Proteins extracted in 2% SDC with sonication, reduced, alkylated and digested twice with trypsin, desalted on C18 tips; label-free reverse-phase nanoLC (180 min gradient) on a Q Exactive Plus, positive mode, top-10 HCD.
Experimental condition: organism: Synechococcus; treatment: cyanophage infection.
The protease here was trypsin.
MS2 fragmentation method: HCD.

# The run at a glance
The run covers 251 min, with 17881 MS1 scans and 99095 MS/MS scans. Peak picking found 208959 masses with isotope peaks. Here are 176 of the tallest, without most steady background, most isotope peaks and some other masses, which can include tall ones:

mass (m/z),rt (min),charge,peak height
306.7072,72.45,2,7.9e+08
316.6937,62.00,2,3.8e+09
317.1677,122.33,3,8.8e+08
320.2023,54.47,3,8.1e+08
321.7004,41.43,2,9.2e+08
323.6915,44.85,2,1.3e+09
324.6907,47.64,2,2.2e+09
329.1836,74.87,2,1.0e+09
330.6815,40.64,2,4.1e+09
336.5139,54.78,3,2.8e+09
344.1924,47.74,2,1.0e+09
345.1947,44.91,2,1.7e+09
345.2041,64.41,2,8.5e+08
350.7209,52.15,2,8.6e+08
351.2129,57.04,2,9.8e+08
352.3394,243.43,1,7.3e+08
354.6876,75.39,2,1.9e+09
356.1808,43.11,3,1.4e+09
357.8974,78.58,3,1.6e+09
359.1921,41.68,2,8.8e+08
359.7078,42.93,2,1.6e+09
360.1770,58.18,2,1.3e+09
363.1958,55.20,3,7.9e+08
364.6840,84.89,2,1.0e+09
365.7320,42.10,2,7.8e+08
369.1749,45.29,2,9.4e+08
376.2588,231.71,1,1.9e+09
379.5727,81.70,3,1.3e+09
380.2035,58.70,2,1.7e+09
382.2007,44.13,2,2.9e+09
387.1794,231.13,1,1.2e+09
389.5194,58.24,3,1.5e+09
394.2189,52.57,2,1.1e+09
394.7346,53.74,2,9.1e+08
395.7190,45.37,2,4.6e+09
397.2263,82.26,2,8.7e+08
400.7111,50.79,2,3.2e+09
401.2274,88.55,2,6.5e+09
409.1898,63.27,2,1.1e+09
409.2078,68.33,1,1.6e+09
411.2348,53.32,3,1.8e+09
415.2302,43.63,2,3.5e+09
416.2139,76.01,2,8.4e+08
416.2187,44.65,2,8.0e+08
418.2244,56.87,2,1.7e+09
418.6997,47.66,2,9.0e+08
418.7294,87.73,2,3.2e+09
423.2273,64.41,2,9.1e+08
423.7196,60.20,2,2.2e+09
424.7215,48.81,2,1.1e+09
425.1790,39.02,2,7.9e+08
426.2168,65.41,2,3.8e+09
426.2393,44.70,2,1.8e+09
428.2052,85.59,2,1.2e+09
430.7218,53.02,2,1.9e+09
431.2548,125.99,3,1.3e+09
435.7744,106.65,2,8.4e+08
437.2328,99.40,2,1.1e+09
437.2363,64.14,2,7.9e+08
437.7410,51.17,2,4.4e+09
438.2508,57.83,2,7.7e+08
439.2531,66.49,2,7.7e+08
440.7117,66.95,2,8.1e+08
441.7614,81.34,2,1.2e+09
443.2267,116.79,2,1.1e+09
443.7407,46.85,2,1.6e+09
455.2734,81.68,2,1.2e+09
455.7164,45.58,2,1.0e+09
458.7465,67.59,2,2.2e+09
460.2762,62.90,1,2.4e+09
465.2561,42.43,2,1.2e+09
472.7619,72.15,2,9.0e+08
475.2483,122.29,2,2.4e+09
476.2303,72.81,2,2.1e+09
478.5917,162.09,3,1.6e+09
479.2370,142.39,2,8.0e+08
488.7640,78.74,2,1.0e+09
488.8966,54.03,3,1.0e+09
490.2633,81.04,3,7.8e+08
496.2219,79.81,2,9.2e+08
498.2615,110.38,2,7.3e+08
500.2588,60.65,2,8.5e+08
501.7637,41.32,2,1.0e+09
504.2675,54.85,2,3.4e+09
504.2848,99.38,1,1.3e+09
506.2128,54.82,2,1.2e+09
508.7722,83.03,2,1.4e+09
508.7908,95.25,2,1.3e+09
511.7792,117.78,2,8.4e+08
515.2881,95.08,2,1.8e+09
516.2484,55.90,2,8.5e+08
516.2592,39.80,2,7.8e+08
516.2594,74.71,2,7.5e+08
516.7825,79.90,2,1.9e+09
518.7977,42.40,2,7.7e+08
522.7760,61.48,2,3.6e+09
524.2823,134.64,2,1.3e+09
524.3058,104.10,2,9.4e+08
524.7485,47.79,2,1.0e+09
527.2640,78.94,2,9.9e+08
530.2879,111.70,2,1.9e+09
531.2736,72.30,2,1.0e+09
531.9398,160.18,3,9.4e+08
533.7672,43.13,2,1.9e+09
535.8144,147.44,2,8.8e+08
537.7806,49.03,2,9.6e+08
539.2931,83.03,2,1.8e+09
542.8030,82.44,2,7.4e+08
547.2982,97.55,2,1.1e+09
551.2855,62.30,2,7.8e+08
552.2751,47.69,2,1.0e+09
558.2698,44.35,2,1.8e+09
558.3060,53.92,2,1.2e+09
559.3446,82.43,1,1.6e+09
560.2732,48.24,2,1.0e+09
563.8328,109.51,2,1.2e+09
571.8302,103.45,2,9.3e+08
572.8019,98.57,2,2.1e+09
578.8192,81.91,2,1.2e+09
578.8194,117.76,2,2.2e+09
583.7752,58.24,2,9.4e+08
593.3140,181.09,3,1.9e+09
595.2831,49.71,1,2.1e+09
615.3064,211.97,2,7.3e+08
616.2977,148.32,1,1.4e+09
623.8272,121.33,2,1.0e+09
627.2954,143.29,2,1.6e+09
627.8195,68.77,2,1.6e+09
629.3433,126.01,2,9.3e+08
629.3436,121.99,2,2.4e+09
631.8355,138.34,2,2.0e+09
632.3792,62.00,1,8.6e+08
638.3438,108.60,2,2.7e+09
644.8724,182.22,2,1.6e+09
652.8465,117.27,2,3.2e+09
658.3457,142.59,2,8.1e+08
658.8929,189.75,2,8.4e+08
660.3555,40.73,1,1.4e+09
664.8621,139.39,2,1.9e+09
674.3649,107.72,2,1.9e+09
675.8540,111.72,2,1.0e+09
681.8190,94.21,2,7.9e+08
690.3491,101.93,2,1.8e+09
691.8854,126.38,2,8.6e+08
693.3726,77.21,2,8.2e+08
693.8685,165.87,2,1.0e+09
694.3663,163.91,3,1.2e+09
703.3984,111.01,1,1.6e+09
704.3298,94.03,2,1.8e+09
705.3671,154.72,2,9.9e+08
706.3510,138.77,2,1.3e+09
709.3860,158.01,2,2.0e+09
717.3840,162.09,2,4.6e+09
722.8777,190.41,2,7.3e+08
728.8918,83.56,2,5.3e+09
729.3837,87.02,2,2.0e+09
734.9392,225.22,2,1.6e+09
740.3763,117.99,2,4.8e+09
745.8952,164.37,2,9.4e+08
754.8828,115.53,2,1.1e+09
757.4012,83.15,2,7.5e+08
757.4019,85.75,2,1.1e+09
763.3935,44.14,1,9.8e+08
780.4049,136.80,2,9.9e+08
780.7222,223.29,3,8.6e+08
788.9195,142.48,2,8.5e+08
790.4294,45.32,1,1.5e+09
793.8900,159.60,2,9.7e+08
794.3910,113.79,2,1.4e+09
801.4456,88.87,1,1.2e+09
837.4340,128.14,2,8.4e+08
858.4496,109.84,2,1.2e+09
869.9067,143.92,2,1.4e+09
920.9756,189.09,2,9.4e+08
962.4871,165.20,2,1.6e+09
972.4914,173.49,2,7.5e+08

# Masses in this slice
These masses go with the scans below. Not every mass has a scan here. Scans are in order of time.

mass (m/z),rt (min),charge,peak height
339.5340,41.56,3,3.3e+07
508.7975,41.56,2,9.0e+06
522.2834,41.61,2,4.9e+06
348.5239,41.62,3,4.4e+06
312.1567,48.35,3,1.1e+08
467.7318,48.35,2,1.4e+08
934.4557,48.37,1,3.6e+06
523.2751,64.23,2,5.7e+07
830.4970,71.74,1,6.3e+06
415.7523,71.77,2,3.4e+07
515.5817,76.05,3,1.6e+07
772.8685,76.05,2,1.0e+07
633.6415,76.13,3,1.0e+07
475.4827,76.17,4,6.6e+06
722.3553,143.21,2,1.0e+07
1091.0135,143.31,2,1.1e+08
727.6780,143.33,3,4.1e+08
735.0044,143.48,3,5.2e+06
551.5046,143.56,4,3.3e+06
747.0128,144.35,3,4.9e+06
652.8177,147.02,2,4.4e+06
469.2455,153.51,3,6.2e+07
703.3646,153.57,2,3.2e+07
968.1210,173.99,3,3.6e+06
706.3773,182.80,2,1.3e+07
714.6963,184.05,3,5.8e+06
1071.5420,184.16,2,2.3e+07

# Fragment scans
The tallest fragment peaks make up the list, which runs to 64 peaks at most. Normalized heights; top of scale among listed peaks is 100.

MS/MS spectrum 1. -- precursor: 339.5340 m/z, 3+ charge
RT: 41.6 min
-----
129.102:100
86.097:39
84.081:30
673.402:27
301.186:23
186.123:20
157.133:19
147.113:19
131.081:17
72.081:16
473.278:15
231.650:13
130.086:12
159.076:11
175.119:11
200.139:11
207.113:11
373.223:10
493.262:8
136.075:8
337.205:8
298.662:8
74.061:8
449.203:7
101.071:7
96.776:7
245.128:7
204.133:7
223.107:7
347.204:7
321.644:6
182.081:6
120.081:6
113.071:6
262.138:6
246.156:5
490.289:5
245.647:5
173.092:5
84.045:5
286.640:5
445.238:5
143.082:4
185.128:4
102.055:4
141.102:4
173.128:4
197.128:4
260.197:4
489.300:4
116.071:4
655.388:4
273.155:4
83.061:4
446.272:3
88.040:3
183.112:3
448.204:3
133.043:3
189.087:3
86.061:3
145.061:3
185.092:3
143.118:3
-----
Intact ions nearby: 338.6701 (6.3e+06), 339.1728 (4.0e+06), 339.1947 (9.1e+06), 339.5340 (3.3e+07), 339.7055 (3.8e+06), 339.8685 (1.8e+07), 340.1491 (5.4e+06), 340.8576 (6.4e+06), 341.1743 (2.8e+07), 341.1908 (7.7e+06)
What each peak is: y1 = 147.113; y1 2+ = 74.061; y2 = 204.133; y3 = 301.186; y6 = 673.402; y6 2+ = 337.205; y9 2+ = 473.278; b2 = 159.076; y1-H2O = 129.102; y1-NH3 = 130.086; y2-H2O = 186.123; a2 = 131.081; int(SGK) = 273.155; int(KPF) = 373.223; imm. K-NH3 = 84.081; imm. F = 120.081
Ranked matches:
1. ASGKPFKPGK, 99%

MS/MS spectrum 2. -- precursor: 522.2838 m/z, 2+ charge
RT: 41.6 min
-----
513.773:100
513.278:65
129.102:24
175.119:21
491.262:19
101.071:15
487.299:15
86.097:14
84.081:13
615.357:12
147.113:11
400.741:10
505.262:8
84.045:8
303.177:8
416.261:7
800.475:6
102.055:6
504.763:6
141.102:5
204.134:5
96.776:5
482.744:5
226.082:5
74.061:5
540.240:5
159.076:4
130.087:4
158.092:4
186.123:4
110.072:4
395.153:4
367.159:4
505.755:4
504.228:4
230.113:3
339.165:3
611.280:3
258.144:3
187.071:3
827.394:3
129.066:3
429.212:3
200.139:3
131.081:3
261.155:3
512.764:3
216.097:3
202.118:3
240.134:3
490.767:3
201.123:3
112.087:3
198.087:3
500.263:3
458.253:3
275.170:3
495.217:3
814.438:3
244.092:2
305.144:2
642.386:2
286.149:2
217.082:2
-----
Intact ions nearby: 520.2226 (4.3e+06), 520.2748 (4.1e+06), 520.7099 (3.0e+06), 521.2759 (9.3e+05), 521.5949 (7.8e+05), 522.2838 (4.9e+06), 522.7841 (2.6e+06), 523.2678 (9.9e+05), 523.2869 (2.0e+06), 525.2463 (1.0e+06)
What each peak is: y1 = 175.119; y2 = 303.177; y3 = 416.261; y4 = 487.299; y5 = 615.357; y6 = 800.475; y6 2+ = 400.741; y7 2+ = 458.253; b2 = 244.092; b3 = 429.212; y1-NH3 = 158.092; y2-NH3 = 286.149; b2-H2O = 226.082; b4-NH3 = 540.240; b5-NH3 = 611.280; a1 = 101.071; a2 = 216.097; precursor-H2O 2+ = 513.278; precursor-NH3 2+ = 513.773; imm. Q-NH3 = 84.045; imm. L/I = 86.097; imm. R-NH3 = 112.087
Ranked matches:
1. QDK(cam)QALQR, 90%

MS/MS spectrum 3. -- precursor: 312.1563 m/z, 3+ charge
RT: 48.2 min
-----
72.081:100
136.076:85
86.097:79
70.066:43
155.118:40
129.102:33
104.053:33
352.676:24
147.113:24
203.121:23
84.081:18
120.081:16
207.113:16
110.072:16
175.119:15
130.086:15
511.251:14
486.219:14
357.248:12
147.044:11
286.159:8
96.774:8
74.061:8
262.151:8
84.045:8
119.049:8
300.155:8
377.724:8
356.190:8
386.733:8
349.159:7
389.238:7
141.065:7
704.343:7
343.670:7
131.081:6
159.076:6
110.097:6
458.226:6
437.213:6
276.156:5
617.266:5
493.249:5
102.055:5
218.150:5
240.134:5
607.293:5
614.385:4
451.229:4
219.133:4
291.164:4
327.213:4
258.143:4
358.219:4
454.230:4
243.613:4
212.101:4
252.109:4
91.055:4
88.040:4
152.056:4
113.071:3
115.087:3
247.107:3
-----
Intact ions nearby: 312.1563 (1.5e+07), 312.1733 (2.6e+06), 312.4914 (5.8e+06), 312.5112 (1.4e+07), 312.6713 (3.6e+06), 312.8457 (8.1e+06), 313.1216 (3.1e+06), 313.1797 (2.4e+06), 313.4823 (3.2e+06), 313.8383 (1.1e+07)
What each peak is: y2 = 219.133; y3 = 356.190; y4 = 493.249; y5 = 607.293; y6 = 704.343; y6 2+ = 352.676; y1-H2O = 88.040; y6-H2O 2+ = 343.670; a2 = 203.121; int(PN) = 212.101; int(NH) = 252.109; int(PNH) = 349.159; int(PNHH) = 486.219; imm. P = 70.066; imm. V = 72.081; imm. L/I = 86.097; imm. M = 104.053; imm. H = 110.072
Ranked matches:
1. VMPNHHLS, 80%

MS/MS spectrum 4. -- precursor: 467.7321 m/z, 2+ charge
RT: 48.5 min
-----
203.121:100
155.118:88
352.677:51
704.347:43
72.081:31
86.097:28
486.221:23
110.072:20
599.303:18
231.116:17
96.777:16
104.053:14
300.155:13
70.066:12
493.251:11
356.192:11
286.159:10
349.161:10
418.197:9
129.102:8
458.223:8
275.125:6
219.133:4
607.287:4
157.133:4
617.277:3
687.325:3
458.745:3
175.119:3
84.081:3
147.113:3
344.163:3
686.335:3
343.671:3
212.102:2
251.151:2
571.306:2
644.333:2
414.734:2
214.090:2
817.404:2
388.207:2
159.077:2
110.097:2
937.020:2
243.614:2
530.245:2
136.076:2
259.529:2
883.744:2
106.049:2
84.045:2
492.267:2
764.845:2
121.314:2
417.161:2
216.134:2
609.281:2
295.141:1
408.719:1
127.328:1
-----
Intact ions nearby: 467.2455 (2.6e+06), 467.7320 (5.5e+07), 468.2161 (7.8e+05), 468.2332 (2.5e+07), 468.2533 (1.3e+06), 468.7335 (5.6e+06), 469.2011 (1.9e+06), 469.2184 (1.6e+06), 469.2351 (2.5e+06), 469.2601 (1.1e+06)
What each peak is: y1 = 106.049; y2 = 219.133; y3 = 356.192; y4 = 493.251; y6 = 704.347; y6 2+ = 352.677; y7 2+ = 418.197; b2 = 231.116; y6-H2O = 686.335; y6-NH3 = 687.325; y6-H2O 2+ = 343.671; y6-NH3 2+ = 344.163; a2 = 203.121; int(PN) = 212.102; int(HL) = 251.151; int(HH) = 275.125; int(PNH) = 349.161; int(HHL) = 388.207; int(PNHH) = 486.221; int(PNHHL) = 599.303; imm. P = 70.066; imm. V = 72.081; imm. L/I = 86.097; imm. M = 104.053; imm. H = 110.072
Ranked matches:
1. VMPNHHLS, 99%

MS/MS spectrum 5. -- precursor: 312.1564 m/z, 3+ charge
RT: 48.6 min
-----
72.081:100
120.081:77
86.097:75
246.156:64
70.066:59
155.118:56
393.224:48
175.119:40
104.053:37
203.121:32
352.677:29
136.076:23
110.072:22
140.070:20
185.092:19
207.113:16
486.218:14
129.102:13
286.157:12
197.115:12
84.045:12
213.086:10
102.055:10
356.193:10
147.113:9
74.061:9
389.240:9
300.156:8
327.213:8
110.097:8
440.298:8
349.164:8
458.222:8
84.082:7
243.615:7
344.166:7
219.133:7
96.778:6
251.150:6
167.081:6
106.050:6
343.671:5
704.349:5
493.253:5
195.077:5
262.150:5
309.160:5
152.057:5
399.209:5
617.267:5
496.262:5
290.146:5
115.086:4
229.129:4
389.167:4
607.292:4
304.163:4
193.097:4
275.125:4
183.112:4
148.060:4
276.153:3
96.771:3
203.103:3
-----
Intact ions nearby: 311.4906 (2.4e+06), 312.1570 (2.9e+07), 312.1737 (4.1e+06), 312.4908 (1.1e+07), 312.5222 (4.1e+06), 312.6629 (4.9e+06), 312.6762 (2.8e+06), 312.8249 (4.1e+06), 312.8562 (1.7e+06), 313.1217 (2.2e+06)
Same neutral mass as scan 4, at another charge and at about the same time. Recurring here: that scan's y1, y2, y3, y4, y6 and y6 2+.
What each peak is: y1 = 106.050; y2 = 219.133; y3 = 356.193; y4 = 493.253; y5 = 607.292; y5 3+ = 203.103; y6 = 704.349; y6 2+ = 352.677; y6-H2O 2+ = 343.671; y6-NH3 2+ = 344.166; a2 = 203.121; int(PNH) = 349.164; int(NHH) = 389.167; int(PNHH) = 486.218; imm. P = 70.066; imm. V = 72.081; imm. L/I = 86.097; imm. M = 104.053; imm. H = 110.072
Ranked matches:
1. VMPNHHLS, 90%

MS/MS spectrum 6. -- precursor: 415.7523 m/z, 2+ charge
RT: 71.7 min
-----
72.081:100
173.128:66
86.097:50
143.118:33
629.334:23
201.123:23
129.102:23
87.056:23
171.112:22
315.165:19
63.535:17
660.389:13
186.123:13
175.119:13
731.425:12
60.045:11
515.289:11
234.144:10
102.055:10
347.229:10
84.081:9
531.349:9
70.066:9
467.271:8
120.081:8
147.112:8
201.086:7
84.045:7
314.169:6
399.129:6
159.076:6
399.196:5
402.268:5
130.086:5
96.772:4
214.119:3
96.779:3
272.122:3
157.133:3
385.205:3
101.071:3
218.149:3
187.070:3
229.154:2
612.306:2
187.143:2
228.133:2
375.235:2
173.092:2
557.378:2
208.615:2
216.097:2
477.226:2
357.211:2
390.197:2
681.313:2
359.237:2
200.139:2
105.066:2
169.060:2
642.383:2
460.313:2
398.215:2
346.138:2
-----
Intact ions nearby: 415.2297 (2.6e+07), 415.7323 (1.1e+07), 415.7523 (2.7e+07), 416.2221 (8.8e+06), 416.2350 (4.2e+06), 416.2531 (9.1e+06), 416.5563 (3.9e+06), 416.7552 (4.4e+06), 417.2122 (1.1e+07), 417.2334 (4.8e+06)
What each peak is: y1 = 147.112; y2 = 234.144; y3 = 347.229; y4 = 460.313; y5 = 531.349; y6 = 660.389; y7 = 731.425; b2 = 171.112; y1-H2O = 129.102; y1-NH3 = 130.086; y6-H2O = 642.383; y7-H2O 2+ = 357.211; a2 = 143.118; int(AE-CO) = 173.092; int(IS-CO) = 173.128; int(AE) = 201.086; int(IS) = 201.123; int(AEA) = 272.122; int(EAI) = 314.169; int(AEAI) = 385.205; imm. S = 60.045; imm. V = 72.081; imm. E-H2O = 84.045; imm. K-NH3 = 84.081; imm. L/I = 86.097; imm. E = 102.055
Ranked matches:
1. VAEAIISK, 99%

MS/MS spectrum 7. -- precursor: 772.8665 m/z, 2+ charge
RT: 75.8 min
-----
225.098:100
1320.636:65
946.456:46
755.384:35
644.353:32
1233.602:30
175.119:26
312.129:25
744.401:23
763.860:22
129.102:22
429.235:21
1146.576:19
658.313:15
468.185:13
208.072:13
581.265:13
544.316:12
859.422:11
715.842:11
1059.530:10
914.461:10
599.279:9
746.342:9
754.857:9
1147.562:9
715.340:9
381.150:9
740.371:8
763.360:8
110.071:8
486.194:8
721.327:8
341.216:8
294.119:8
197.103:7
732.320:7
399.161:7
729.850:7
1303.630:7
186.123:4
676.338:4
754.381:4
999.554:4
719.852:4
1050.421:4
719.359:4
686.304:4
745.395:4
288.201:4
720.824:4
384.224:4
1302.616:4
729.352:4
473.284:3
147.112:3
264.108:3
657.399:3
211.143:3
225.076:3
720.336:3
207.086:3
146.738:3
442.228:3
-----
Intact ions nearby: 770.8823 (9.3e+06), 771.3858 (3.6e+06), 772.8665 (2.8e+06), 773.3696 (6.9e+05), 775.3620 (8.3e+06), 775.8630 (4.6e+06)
What each peak is: y1 = 175.119; y2 = 288.201; y4 = 473.284; y5 = 544.316; y7 = 744.401; y8 = 859.422; y9 = 946.456; y10 = 1059.530; y11 = 1146.576; y12 = 1233.602; y13 = 1320.636; y14 2+ = 729.352; b2 = 225.098; b3 = 312.129; b4 = 399.161; b5 = 486.194; b6 = 599.279; b7 = 686.304; y13-H2O = 1302.616; y14-H2O 2+ = 720.336; b2-H2O = 207.086; b3-H2O = 294.119; b4-H2O = 381.150; b5-H2O = 468.185; b6-H2O = 581.265; a2 = 197.103; a7 = 658.313; precursor-H2O 2+ = 763.860; imm. H = 110.071
Ranked matches:
1. SHSSSISDAEAGQIR, 99%

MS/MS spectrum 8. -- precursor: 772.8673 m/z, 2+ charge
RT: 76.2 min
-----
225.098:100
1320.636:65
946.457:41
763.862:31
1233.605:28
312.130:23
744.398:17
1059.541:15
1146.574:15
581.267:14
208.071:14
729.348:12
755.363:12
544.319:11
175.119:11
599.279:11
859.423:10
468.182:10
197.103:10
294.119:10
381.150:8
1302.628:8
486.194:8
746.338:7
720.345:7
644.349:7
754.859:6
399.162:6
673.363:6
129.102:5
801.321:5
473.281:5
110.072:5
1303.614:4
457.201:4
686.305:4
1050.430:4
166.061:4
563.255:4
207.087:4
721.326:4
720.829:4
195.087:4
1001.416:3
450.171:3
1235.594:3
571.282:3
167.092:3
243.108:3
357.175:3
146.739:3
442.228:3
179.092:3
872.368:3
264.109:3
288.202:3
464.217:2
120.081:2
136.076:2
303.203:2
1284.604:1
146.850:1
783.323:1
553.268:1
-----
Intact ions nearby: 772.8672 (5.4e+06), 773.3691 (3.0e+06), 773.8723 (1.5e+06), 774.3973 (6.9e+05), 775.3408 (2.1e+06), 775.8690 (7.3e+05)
The same precursor as scan 7 and at about the same time. Shared peaks include that scan's y7, y8, y9, y10, y11, y12, y13 and y14 2+.
What each peak is: y1 = 175.119; y2 = 288.202; y4 = 473.281; y5 = 544.319; y6 = 673.363; y7 = 744.398; y8 = 859.423; y9 = 946.457; y10 = 1059.541; y11 = 1146.574; y12 = 1233.605; y13 = 1320.636; y14 2+ = 729.348; b2 = 225.098; b3 = 312.130; b4 = 399.162; b5 = 486.194; b6 = 599.279; b7 = 686.305; b9 = 872.368; b10 = 1001.416; y13-H2O = 1302.628; y13-NH3 = 1303.614; y14-H2O 2+ = 720.345; b2-H2O = 207.087; b3-H2O = 294.119; b4-H2O = 381.150; b5-H2O = 468.182; b6-H2O = 581.267; b8-H2O = 783.323; a2 = 197.103; a6 = 571.282; precursor-H2O 2+ = 763.862; imm. H = 110.072
Ranked matches:
1. SHSSSISDAEAGQIR, 99%

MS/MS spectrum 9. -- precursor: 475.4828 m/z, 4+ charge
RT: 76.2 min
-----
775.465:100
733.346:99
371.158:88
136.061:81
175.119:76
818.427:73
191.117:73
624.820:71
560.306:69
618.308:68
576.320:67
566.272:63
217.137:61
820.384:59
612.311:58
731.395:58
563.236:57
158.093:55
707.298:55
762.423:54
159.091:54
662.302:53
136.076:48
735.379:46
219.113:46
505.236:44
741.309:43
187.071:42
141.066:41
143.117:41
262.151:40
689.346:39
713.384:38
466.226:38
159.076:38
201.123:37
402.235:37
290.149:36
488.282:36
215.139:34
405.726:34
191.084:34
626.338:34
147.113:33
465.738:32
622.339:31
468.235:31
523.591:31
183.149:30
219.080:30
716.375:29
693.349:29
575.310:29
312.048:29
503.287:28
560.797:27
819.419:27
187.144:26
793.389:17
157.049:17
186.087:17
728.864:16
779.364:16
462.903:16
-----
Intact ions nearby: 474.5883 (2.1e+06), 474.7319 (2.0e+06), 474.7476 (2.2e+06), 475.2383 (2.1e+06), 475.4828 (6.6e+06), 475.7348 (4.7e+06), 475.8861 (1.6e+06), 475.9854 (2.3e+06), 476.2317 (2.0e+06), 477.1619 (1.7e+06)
What each peak is: y1 = 175.119; y7 = 779.364; y8 2+ = 468.235; y11 2+ = 624.820; y12 2+ = 693.349; y13 2+ = 728.864; y14 2+ = 793.389; b2 = 186.087; a2 = 158.093
Ranked matches:
1. NAQEAHEAIRPSGESFR, 90%

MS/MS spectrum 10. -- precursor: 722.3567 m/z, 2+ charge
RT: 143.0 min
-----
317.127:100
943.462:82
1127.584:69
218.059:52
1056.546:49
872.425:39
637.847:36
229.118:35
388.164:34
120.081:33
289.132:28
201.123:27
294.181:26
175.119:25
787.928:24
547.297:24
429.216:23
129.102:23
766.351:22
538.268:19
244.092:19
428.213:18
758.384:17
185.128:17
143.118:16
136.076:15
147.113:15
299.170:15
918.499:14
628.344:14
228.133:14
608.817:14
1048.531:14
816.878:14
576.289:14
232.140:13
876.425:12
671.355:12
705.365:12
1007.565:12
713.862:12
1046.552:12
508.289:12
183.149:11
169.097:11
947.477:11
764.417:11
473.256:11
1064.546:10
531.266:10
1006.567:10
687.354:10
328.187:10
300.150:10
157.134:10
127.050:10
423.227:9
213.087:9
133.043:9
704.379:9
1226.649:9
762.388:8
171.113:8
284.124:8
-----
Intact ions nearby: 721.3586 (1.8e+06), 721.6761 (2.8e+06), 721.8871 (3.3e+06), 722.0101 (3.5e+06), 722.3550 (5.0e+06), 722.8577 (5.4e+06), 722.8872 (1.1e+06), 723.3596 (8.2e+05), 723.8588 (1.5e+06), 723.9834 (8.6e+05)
What each peak is: y1 = 175.119; y2 = 232.140; y4 = 508.289; y5 = 671.355; y6 = 758.384; y7 = 872.425; y8 = 943.462; y9 = 1056.546; y10 = 1127.584; y11 = 1226.649; b2 = 218.059; b3 = 317.127; b4 = 388.164; a1 = 133.043; a3 = 289.132; int(VA-CO) = 143.118; int(AL-CO) = 157.134; int(VA) = 171.113; int(AL) = 185.128; int(GVA) = 228.133; int(LAN) = 299.170; imm. Y = 136.076
Ranked matches:
1. C(cam)GVALANSYYLGR, 99%

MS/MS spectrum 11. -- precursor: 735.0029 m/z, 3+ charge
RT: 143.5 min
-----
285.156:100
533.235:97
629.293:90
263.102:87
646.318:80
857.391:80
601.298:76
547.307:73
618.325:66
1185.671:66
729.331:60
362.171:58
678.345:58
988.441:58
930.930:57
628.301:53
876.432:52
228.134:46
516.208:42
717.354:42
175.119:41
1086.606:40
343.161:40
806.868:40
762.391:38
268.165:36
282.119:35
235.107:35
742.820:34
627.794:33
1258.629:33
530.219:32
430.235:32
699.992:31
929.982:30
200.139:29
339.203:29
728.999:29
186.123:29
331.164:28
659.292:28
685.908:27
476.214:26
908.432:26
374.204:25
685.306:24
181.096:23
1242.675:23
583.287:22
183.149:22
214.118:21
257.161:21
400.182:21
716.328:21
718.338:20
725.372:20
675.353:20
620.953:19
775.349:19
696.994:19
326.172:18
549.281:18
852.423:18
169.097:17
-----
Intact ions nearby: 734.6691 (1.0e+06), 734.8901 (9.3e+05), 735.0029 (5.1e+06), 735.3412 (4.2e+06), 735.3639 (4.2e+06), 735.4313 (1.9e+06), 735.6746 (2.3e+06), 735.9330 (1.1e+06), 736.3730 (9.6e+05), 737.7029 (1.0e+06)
What each peak is: y1 = 175.119; y5 = 675.353; y6 = 762.391; y7 = 876.432; y10 2+ = 627.794; y11 2+ = 685.306; y12 2+ = 742.820; y13 2+ = 806.868; y14 2+ = 857.391; y15 2+ = 930.930; y16 2+ = 988.441; y16 3+ = 659.292; y17 3+ = 696.994; b3 = 228.134; b4 = 343.161; a3 = 200.139; precursor-H2O 3+ = 728.999; precursor-NH3 3+ = 729.331
Ranked matches:
1. GGLDFTKDDENINSQPFQR with a sodium ion in place of a proton (+21.982 Da); the site is not settled, 90%

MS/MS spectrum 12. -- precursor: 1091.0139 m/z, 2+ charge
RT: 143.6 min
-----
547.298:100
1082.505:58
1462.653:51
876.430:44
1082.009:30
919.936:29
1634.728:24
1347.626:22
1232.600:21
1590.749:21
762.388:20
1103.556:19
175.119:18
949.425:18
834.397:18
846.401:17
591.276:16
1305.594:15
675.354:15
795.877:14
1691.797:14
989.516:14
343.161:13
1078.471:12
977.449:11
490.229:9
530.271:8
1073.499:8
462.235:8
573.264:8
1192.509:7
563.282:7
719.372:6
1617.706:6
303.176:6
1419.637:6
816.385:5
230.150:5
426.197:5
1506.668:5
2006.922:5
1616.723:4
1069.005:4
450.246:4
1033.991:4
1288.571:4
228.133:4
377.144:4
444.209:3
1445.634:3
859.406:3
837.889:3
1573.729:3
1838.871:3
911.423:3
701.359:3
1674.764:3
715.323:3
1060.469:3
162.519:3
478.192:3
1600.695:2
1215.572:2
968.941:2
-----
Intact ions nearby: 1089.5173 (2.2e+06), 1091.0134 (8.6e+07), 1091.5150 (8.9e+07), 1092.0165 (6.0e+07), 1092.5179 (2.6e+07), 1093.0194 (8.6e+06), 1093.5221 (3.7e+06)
Relative to scan 11, the neutral mass is about 21.97 Da lighter. The peaks in common include that scan's b3, b4, y1, y5, y6 and y7. Shifted by that mass, divided by the ion's charge: that scan's y13 2+ to 795.877, y14 2+ to 846.401, y15 2+ to 919.936, y16 2+ to 977.449.
What each peak is: y1 = 175.119; y2 = 303.176; y3 = 450.246; y4 = 547.298; y5 = 675.354; y6 = 762.388; y7 = 876.430; y8 = 989.516; y9 = 1103.556; y10 = 1232.600; y11 = 1347.626; y12 = 1462.653; y13 = 1590.749; y13 2+ = 795.877; y14 = 1691.797; y14 2+ = 846.401; y15 = 1838.871; y15 2+ = 919.936; y16 2+ = 977.449; y17 2+ = 1033.991; b3 = 228.133; b4 = 343.161; b5 = 490.229; b6 = 591.276; b7 = 719.372; b8 = 834.397; b9 = 949.425; b10 = 1078.471; b11 = 1192.509; b12 = 1305.594; b13 = 1419.637; b14 = 1506.668; b15 = 1634.728; b18 = 2006.922; y4-NH3 = 530.271; y7-NH3 = 859.406; y10-NH3 = 1215.572; y12-NH3 = 1445.634; y13-NH3 = 1573.729; y14-NH3 = 1674.764; y14-NH3 2+ = 837.889; y15-NH3 2+ = 911.423; y16-NH3 2+ = 968.941; b6-H2O = 573.264; b7-H2O = 701.359; b8-H2O = 816.385; b12-NH3 = 1288.571; b15-H2O = 1616.723; b15-NH3 = 1617.706; a5 = 462.235; a6 = 563.282; precursor-H2O 2+ = 1082.009; precursor-NH3 2+ = 1082.505; int(TK) = 230.150
Ranked matches:
1. GGLDFTKDDENINSQPFQR, 99%

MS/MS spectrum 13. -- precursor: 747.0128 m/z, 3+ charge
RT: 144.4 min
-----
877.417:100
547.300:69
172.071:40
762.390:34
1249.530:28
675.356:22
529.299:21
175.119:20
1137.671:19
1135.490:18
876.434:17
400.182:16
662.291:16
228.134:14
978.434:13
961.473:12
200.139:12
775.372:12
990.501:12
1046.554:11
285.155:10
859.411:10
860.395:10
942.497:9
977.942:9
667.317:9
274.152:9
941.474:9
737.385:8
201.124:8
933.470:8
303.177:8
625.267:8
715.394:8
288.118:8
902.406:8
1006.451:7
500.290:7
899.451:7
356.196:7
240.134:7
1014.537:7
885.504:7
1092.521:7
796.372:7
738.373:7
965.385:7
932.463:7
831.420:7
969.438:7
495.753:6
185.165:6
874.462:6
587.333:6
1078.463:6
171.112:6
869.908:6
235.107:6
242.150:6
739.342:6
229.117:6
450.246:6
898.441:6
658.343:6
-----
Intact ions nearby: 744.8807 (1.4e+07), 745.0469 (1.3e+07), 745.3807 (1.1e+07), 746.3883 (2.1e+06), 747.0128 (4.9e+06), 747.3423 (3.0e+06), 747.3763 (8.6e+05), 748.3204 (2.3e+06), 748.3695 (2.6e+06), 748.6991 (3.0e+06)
What each peak is: y1 = 175.119; y2 = 303.177; y3 = 450.246; y4 = 547.300; y4 2+ = 274.152; y5 = 675.356; y6 = 762.390; y7 = 876.434; y16 2+ = 1006.451; b3 = 228.134; y7-NH3 = 859.411; a3 = 200.139
Ranked matches:
1. GGLDFTK(cm)DDENINSQPFQR, 30%

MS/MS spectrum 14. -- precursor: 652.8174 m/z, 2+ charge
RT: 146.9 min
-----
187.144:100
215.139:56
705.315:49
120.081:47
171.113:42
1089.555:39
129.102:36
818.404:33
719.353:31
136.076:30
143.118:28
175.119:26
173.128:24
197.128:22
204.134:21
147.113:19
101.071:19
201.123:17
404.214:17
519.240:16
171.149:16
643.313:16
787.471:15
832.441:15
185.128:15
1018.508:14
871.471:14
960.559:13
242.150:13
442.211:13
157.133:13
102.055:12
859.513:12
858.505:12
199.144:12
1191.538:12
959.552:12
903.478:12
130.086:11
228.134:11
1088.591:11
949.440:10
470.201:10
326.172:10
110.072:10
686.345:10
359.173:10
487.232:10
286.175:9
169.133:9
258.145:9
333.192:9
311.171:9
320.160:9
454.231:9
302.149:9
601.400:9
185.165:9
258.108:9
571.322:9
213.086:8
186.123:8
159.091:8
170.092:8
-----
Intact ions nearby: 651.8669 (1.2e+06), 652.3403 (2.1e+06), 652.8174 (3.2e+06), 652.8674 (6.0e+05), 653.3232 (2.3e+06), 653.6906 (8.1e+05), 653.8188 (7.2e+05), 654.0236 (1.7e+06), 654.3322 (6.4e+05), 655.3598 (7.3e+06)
What each peak is: y1 = 147.113; y3 = 404.214; y4 = 519.240; y5 = 705.315; y6 = 818.404; y7 = 949.440; y10 = 1191.538; b2 = 171.113; b3 = 242.150; b5 = 487.232; y1-H2O = 129.102; y1-NH3 = 130.086; b5-NH3 = 470.201; a2 = 143.118; int(NMI) = 359.173; imm. W = 159.091
Ranked matches:
1. IGANMIWDAE(cam)K, 45%
2. IGANMIWD(cam)AEK, 10%
These differ only in where the modification sits.

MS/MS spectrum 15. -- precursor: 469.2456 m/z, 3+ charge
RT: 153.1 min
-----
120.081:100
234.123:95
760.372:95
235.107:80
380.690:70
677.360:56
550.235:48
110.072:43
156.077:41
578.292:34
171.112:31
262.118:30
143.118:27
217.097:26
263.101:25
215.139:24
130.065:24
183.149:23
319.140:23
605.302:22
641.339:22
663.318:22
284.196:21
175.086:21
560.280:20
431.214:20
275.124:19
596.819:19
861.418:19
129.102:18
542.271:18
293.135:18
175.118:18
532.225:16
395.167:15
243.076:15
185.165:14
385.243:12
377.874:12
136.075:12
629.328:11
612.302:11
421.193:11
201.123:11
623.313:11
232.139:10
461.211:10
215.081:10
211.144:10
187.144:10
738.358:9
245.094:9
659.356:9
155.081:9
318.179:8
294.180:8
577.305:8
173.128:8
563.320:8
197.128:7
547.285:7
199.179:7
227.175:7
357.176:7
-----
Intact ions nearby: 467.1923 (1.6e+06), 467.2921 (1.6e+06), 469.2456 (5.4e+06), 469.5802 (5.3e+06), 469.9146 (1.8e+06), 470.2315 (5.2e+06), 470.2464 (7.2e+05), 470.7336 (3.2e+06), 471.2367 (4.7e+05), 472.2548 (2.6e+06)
What each peak is: y1 = 156.077; y2 = 293.135; y3 = 421.193; y4 = 550.235; y5 = 663.318; y6 = 760.372; y6 2+ = 380.690; y7 = 861.418; y7 2+ = 431.214; b2 = 262.118; b3 = 319.140; y2-H2O = 275.124; y4-H2O = 532.225; b2-NH3 = 245.094; b6-NH3 = 629.328; a2 = 234.123; int(GL-CO) = 143.118; int(GL) = 171.112; int(PI-CO) = 183.149; int(LT-CO) = 187.144; int(LT-H2O) = 197.128; int(LL-CO) = 199.179; int(PI) = 211.144; int(LT) = 215.139; int(LL) = 227.175; int(GLL) = 284.196; int(FGL) = 318.179; int(GLLT) = 385.243; int(EQH) = 395.167; int(PIEQH) = 605.302; imm. H = 110.072; imm. F = 120.081
Ranked matches:
1. NFGLLTPIEQHH, 99%

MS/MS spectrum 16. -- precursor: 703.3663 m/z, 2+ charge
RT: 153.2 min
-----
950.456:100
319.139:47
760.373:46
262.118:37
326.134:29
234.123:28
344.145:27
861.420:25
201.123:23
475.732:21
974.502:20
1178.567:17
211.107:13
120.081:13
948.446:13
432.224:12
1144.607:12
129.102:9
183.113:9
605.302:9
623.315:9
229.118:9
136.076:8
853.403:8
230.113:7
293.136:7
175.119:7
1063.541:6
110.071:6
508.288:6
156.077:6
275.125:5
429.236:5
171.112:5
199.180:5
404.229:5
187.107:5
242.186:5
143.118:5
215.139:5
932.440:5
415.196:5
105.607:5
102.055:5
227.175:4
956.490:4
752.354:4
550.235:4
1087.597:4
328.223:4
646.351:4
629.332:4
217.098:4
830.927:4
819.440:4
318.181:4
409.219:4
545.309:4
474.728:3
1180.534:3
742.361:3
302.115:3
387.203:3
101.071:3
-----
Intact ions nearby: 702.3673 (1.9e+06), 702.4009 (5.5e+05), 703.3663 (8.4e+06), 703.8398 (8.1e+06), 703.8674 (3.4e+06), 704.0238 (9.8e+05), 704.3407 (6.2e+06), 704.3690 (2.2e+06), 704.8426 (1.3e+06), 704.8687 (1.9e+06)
Same neutral mass as scan 15, in a different charge state and at about the same time. The peaks in common include that scan's b2, b3, y1, y2, y4, y6 and y7.
What each peak is: y1 = 156.077; y2 = 293.136; y4 = 550.235; y6 = 760.373; y7 = 861.420; y8 = 974.502; y9 = 1087.597; y10 = 1144.607; b2 = 262.118; b3 = 319.139; b4 = 432.224; b5 = 545.309; b6 = 646.351; y2-H2O = 275.125; y6-H2O = 742.361; y8-H2O = 956.490; b3-NH3 = 302.115; b4-NH3 = 415.196; b6-NH3 = 629.332; a2 = 234.123; a4 = 404.229; int(GL-CO) = 143.118; int(GL) = 171.112; int(LL-CO) = 199.180; int(LT) = 215.139; int(LL) = 227.175; int(FGL) = 318.181; int(LLT) = 328.223; int(PIEQH) = 605.302; imm. Q = 101.071; imm. E = 102.055; imm. H = 110.071; imm. F = 120.081
Ranked matches:
1. NFGLLTPIEQHH, 99%

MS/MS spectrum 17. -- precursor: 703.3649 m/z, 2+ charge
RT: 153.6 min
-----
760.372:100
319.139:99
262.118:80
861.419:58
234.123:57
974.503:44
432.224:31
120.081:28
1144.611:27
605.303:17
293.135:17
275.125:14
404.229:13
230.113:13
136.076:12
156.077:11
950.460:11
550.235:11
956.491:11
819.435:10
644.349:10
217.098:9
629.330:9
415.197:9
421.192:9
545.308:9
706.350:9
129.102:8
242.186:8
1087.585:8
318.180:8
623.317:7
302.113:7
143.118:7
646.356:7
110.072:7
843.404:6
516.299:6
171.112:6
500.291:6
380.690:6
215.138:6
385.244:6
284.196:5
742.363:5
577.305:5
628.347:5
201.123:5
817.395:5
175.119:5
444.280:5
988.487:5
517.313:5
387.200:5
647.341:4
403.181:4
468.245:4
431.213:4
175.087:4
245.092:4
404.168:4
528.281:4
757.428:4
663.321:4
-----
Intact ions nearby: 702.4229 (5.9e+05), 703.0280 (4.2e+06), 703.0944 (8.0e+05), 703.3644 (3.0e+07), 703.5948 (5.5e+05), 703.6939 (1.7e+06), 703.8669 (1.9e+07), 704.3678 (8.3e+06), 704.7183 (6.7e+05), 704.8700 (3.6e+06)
Same neutral mass as scan 15, in a different charge state and at about the same time. Recurring here: scan 15's y2, y3, y4, y5, y6, y6 2+, y7 and y7 2+.
What each peak is: y1 = 156.077; y2 = 293.135; y3 = 421.192; y4 = 550.235; y5 = 663.321; y6 = 760.372; y6 2+ = 380.690; y7 = 861.419; y7 2+ = 431.213; y8 = 974.503; y9 = 1087.585; y10 = 1144.611; b2 = 262.118; b3 = 319.139; b4 = 432.224; b5 = 545.308; b6 = 646.356; y2-H2O = 275.125; y3-H2O = 403.181; y3-NH3 = 404.168; y6-H2O = 742.363; y7-H2O = 843.404; y8-H2O = 956.491; b2-NH3 = 245.092; b3-NH3 = 302.113; b4-NH3 = 415.197; b5-NH3 = 528.281; b6-H2O = 628.347; b6-NH3 = 629.330; a2 = 234.123; a4 = 404.229; a5 = 517.313; int(GL-CO) = 143.118; int(GL) = 171.112; int(LT) = 215.138; int(GLL) = 284.196; int(FGL) = 318.180; int(GLLT) = 385.244; int(PIEQ) = 468.245; int(PIEQH) = 605.303; imm. H = 110.072; imm. F = 120.081
Ranked matches:
1. NFGLLTPIEQHH, 99%

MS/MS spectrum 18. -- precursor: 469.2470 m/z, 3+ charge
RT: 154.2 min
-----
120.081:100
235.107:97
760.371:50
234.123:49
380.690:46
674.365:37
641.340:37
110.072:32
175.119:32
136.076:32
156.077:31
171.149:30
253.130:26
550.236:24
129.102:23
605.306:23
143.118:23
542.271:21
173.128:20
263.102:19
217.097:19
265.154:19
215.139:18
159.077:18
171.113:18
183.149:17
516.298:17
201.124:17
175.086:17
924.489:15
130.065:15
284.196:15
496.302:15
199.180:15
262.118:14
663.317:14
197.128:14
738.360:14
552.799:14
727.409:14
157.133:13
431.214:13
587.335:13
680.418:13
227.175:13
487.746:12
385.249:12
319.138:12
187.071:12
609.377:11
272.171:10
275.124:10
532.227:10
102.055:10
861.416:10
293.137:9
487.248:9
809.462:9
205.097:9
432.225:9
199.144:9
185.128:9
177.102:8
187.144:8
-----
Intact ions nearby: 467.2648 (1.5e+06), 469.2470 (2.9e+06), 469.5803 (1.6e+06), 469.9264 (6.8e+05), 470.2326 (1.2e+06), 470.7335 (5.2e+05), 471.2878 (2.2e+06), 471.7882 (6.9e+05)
Same neutral mass as scan 16, in a different charge state. Recurring here: scan 16's b2, b3, b4, y1, y2, y4, y6 and y7.
What each peak is: y1 = 156.077; y2 = 293.137; y4 = 550.236; y5 = 663.317; y6 = 760.371; y6 2+ = 380.690; y7 = 861.416; y7 2+ = 431.214; b2 = 262.118; b3 = 319.138; b4 = 432.225; y2-H2O = 275.124; y4-H2O = 532.227; a2 = 234.123; int(GLL) = 284.196; int(PIEQH) = 605.306; imm. E = 102.055; imm. H = 110.072; imm. F = 120.081
Ranked matches:
1. NFGLLTPIEQHH, 99%

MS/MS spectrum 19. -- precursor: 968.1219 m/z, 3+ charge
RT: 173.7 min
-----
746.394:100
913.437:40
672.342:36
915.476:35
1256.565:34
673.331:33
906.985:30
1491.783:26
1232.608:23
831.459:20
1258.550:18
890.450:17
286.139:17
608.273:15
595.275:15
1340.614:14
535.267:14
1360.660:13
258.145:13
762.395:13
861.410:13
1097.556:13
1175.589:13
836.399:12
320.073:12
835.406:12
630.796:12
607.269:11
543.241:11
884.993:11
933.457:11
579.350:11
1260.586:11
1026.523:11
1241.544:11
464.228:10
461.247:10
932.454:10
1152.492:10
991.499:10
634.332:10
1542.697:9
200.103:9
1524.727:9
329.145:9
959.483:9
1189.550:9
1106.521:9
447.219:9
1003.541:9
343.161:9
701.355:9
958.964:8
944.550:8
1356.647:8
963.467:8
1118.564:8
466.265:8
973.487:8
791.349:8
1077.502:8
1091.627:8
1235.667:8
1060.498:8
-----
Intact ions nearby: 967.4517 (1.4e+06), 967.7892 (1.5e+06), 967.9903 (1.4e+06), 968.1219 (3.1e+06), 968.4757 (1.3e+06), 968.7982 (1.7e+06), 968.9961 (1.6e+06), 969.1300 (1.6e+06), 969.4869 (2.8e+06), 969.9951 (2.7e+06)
What each peak is: y4 = 464.228; y5 = 535.267; y6 = 634.332; y7 = 762.395; y8 = 890.450; y9 = 1003.541; y10 = 1118.564; y11 = 1175.589; y12 = 1232.608; y14 = 1360.660; b2 = 200.103; b3 = 329.145; b5 = 543.241; b11 = 1241.544; b12 = 1340.614; b14 = 1542.697; int(VAS) = 258.145; int(GDI) = 286.139; int(GGDI) = 343.161
Ranked matches:
1. (cam)-AAEDVVFGHEEVTTGAGGDIQQVASMAR, 65%

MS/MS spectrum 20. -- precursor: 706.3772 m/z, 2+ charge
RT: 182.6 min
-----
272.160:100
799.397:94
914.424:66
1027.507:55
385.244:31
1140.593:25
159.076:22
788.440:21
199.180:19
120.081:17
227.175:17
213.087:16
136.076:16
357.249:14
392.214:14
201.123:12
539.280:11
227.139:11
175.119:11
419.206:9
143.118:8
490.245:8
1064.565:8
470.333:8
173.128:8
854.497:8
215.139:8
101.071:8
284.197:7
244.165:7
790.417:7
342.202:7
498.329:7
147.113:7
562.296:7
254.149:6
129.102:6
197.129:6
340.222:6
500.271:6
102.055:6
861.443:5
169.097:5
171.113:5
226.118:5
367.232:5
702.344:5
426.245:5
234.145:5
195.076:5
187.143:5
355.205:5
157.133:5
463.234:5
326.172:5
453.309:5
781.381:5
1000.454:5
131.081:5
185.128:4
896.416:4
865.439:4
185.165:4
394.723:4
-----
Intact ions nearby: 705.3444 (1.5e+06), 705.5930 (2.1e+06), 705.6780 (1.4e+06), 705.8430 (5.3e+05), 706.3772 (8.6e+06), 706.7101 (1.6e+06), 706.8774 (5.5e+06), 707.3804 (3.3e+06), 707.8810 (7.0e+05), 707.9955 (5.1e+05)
What each peak is: y1 = 147.113; y2 = 234.145; y4 = 392.214; y5 = 539.280; y6 = 702.344; y7 = 799.397; y8 = 914.424; y9 = 1027.507; y10 = 1140.593; b2 = 159.076; b3 = 272.160; b4 = 385.244; b5 = 498.329; y1-H2O = 129.102; y7-H2O = 781.381; y8-H2O = 896.416; b3-H2O = 254.149; b4-H2O = 367.232; a2 = 131.081; a3 = 244.165; a4 = 357.249; a5 = 470.333; int(GL-CO) = 143.118; int(GL) = 171.113; int(LL-CO) = 199.180; int(DP) = 213.087; int(LL) = 227.175; int(GLL) = 284.197; int(LDP) = 326.172; int(LLD) = 342.202; imm. F = 120.081; imm. Y = 136.076
Ranked matches:
1. TGLLLDPYFSASK, 99%

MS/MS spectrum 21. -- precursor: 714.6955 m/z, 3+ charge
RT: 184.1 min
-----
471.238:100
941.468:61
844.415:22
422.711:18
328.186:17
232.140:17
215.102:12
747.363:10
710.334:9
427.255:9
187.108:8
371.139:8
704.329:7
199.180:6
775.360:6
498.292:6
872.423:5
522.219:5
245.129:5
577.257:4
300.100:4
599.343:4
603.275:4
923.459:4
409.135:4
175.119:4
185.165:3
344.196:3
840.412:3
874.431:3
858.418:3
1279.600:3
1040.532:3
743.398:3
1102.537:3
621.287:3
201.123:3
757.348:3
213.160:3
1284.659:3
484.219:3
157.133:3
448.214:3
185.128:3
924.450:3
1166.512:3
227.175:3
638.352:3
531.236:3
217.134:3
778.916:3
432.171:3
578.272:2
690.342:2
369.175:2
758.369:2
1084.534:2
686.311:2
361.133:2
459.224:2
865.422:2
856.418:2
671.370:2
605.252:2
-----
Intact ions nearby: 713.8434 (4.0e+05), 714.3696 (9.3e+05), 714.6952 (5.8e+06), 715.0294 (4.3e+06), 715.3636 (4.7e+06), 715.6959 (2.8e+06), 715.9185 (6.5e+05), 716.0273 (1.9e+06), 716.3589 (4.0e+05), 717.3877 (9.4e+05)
What each peak is: y1 = 175.119; y2 = 232.140; y4 = 448.214; y5 = 577.257; y6 = 690.342; y7 = 747.363; y8 = 844.415; y8 2+ = 422.711; y9 = 941.468; y9 2+ = 471.238; y10 = 1040.532; y12 = 1284.659; b2 = 215.102; b3 = 328.186; b4 = 427.255; b5 = 498.292; b6 = 599.343; b8 = 743.398; b9 = 858.418; b11 = 1102.537; y9-H2O = 923.459; y9-NH3 = 924.450; b7-H2O = 638.352; b9-H2O = 840.412; b11-H2O = 1084.534; a2 = 187.108; int(VI-CO) = 185.165; int(VI) = 213.160; int(PF-CO) = 217.134; int(PF) = 245.129; int(PFV) = 344.196; int(TGSD) = 361.133; int(DPFV) = 459.224
Ranked matches:
1. DVIVATGSDPFVPPGIETDGR, 99%

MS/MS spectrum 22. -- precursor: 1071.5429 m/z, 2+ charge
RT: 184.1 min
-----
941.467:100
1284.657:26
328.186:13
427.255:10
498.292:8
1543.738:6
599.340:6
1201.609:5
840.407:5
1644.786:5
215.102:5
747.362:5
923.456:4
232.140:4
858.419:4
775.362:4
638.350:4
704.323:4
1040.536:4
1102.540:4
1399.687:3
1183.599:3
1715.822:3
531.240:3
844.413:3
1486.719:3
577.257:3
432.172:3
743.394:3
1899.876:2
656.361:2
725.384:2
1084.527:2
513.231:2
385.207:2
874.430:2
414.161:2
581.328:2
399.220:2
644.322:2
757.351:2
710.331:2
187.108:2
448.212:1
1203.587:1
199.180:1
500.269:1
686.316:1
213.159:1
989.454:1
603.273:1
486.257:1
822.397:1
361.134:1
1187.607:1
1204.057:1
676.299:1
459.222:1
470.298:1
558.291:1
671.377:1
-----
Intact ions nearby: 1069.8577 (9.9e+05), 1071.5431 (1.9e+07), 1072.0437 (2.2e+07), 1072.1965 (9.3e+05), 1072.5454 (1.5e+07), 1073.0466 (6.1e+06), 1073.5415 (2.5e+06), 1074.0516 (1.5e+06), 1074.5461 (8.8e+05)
Same neutral mass as scan 21, at another charge and at about the same time. The peaks in common include that scan's y2, y4, y5, y7, y8, y9, y10 and y12.
What each peak is: y2 = 232.140; y4 = 448.212; y5 = 577.257; y7 = 747.362; y8 = 844.413; y9 = 941.467; y10 = 1040.536; y11 = 1187.607; y12 = 1284.657; y13 = 1399.687; y14 = 1486.719; y15 = 1543.738; y16 = 1644.786; y17 = 1715.822; b2 = 215.102; b3 = 328.186; b4 = 427.255; b5 = 498.292; b6 = 599.340; b7 = 656.361; b8 = 743.394; b9 = 858.419; b11 = 1102.540; b12 = 1201.609; y9-H2O = 923.456; b6-H2O = 581.328; b7-H2O = 638.350; b8-H2O = 725.384; b9-H2O = 840.407; b11-H2O = 1084.527; b12-H2O = 1183.599; a2 = 187.108; a5 = 470.298; int(VI) = 213.159; int(TGSD) = 361.134; int(DPFV) = 459.222
Ranked matches:
1. DVIVATGSDPFVPPGIETDGR, 99%

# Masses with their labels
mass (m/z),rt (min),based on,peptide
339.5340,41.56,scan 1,ASGKPFKPGK
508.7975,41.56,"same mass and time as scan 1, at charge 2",ASGKPFKPGK
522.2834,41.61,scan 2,QDK(cam)QALQR
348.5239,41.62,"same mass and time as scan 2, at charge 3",QDK(cam)QALQR
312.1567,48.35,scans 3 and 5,VMPNHHLS
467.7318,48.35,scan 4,VMPNHHLS
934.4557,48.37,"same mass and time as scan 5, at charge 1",VMPNHHLS
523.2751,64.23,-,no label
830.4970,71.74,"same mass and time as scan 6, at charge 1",VAEAIISK
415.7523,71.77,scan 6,VAEAIISK
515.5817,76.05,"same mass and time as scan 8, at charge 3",SHSSSISDAEAGQIR
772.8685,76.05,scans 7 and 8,SHSSSISDAEAGQIR
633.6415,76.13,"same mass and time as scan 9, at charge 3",NAQEAHEAIRPSGESFR
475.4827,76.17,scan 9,NAQEAHEAIRPSGESFR
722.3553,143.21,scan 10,C(cam)GVALANSYYLGR
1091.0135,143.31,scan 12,GGLDFTKDDENINSQPFQR
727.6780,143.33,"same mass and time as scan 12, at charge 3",GGLDFTKDDENINSQPFQR
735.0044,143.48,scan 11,"GGLDFTKDDENINSQPFQR and a sodium ion in place of a proton (+21.982 Da), position not fixed by the fragments"
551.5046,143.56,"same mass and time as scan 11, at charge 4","GGLDFTKDDENINSQPFQR, carrying a sodium ion in place of a proton (+21.982 Da) at an undetermined site"
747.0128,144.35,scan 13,GGLDFTK(cm)DDENINSQPFQR (only a guess)
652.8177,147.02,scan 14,IGANMIWDAE(cam)K (only a guess)
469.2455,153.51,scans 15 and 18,NFGLLTPIEQHH
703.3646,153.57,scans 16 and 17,NFGLLTPIEQHH
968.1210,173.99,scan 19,(cam)-AAEDVVFGHEEVTTGAGGDIQQVASMAR (uncertain)
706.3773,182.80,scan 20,TGLLLDPYFSASK
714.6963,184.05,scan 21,DVIVATGSDPFVPPGIETDGR
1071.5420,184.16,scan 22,DVIVATGSDPFVPPGIETDGR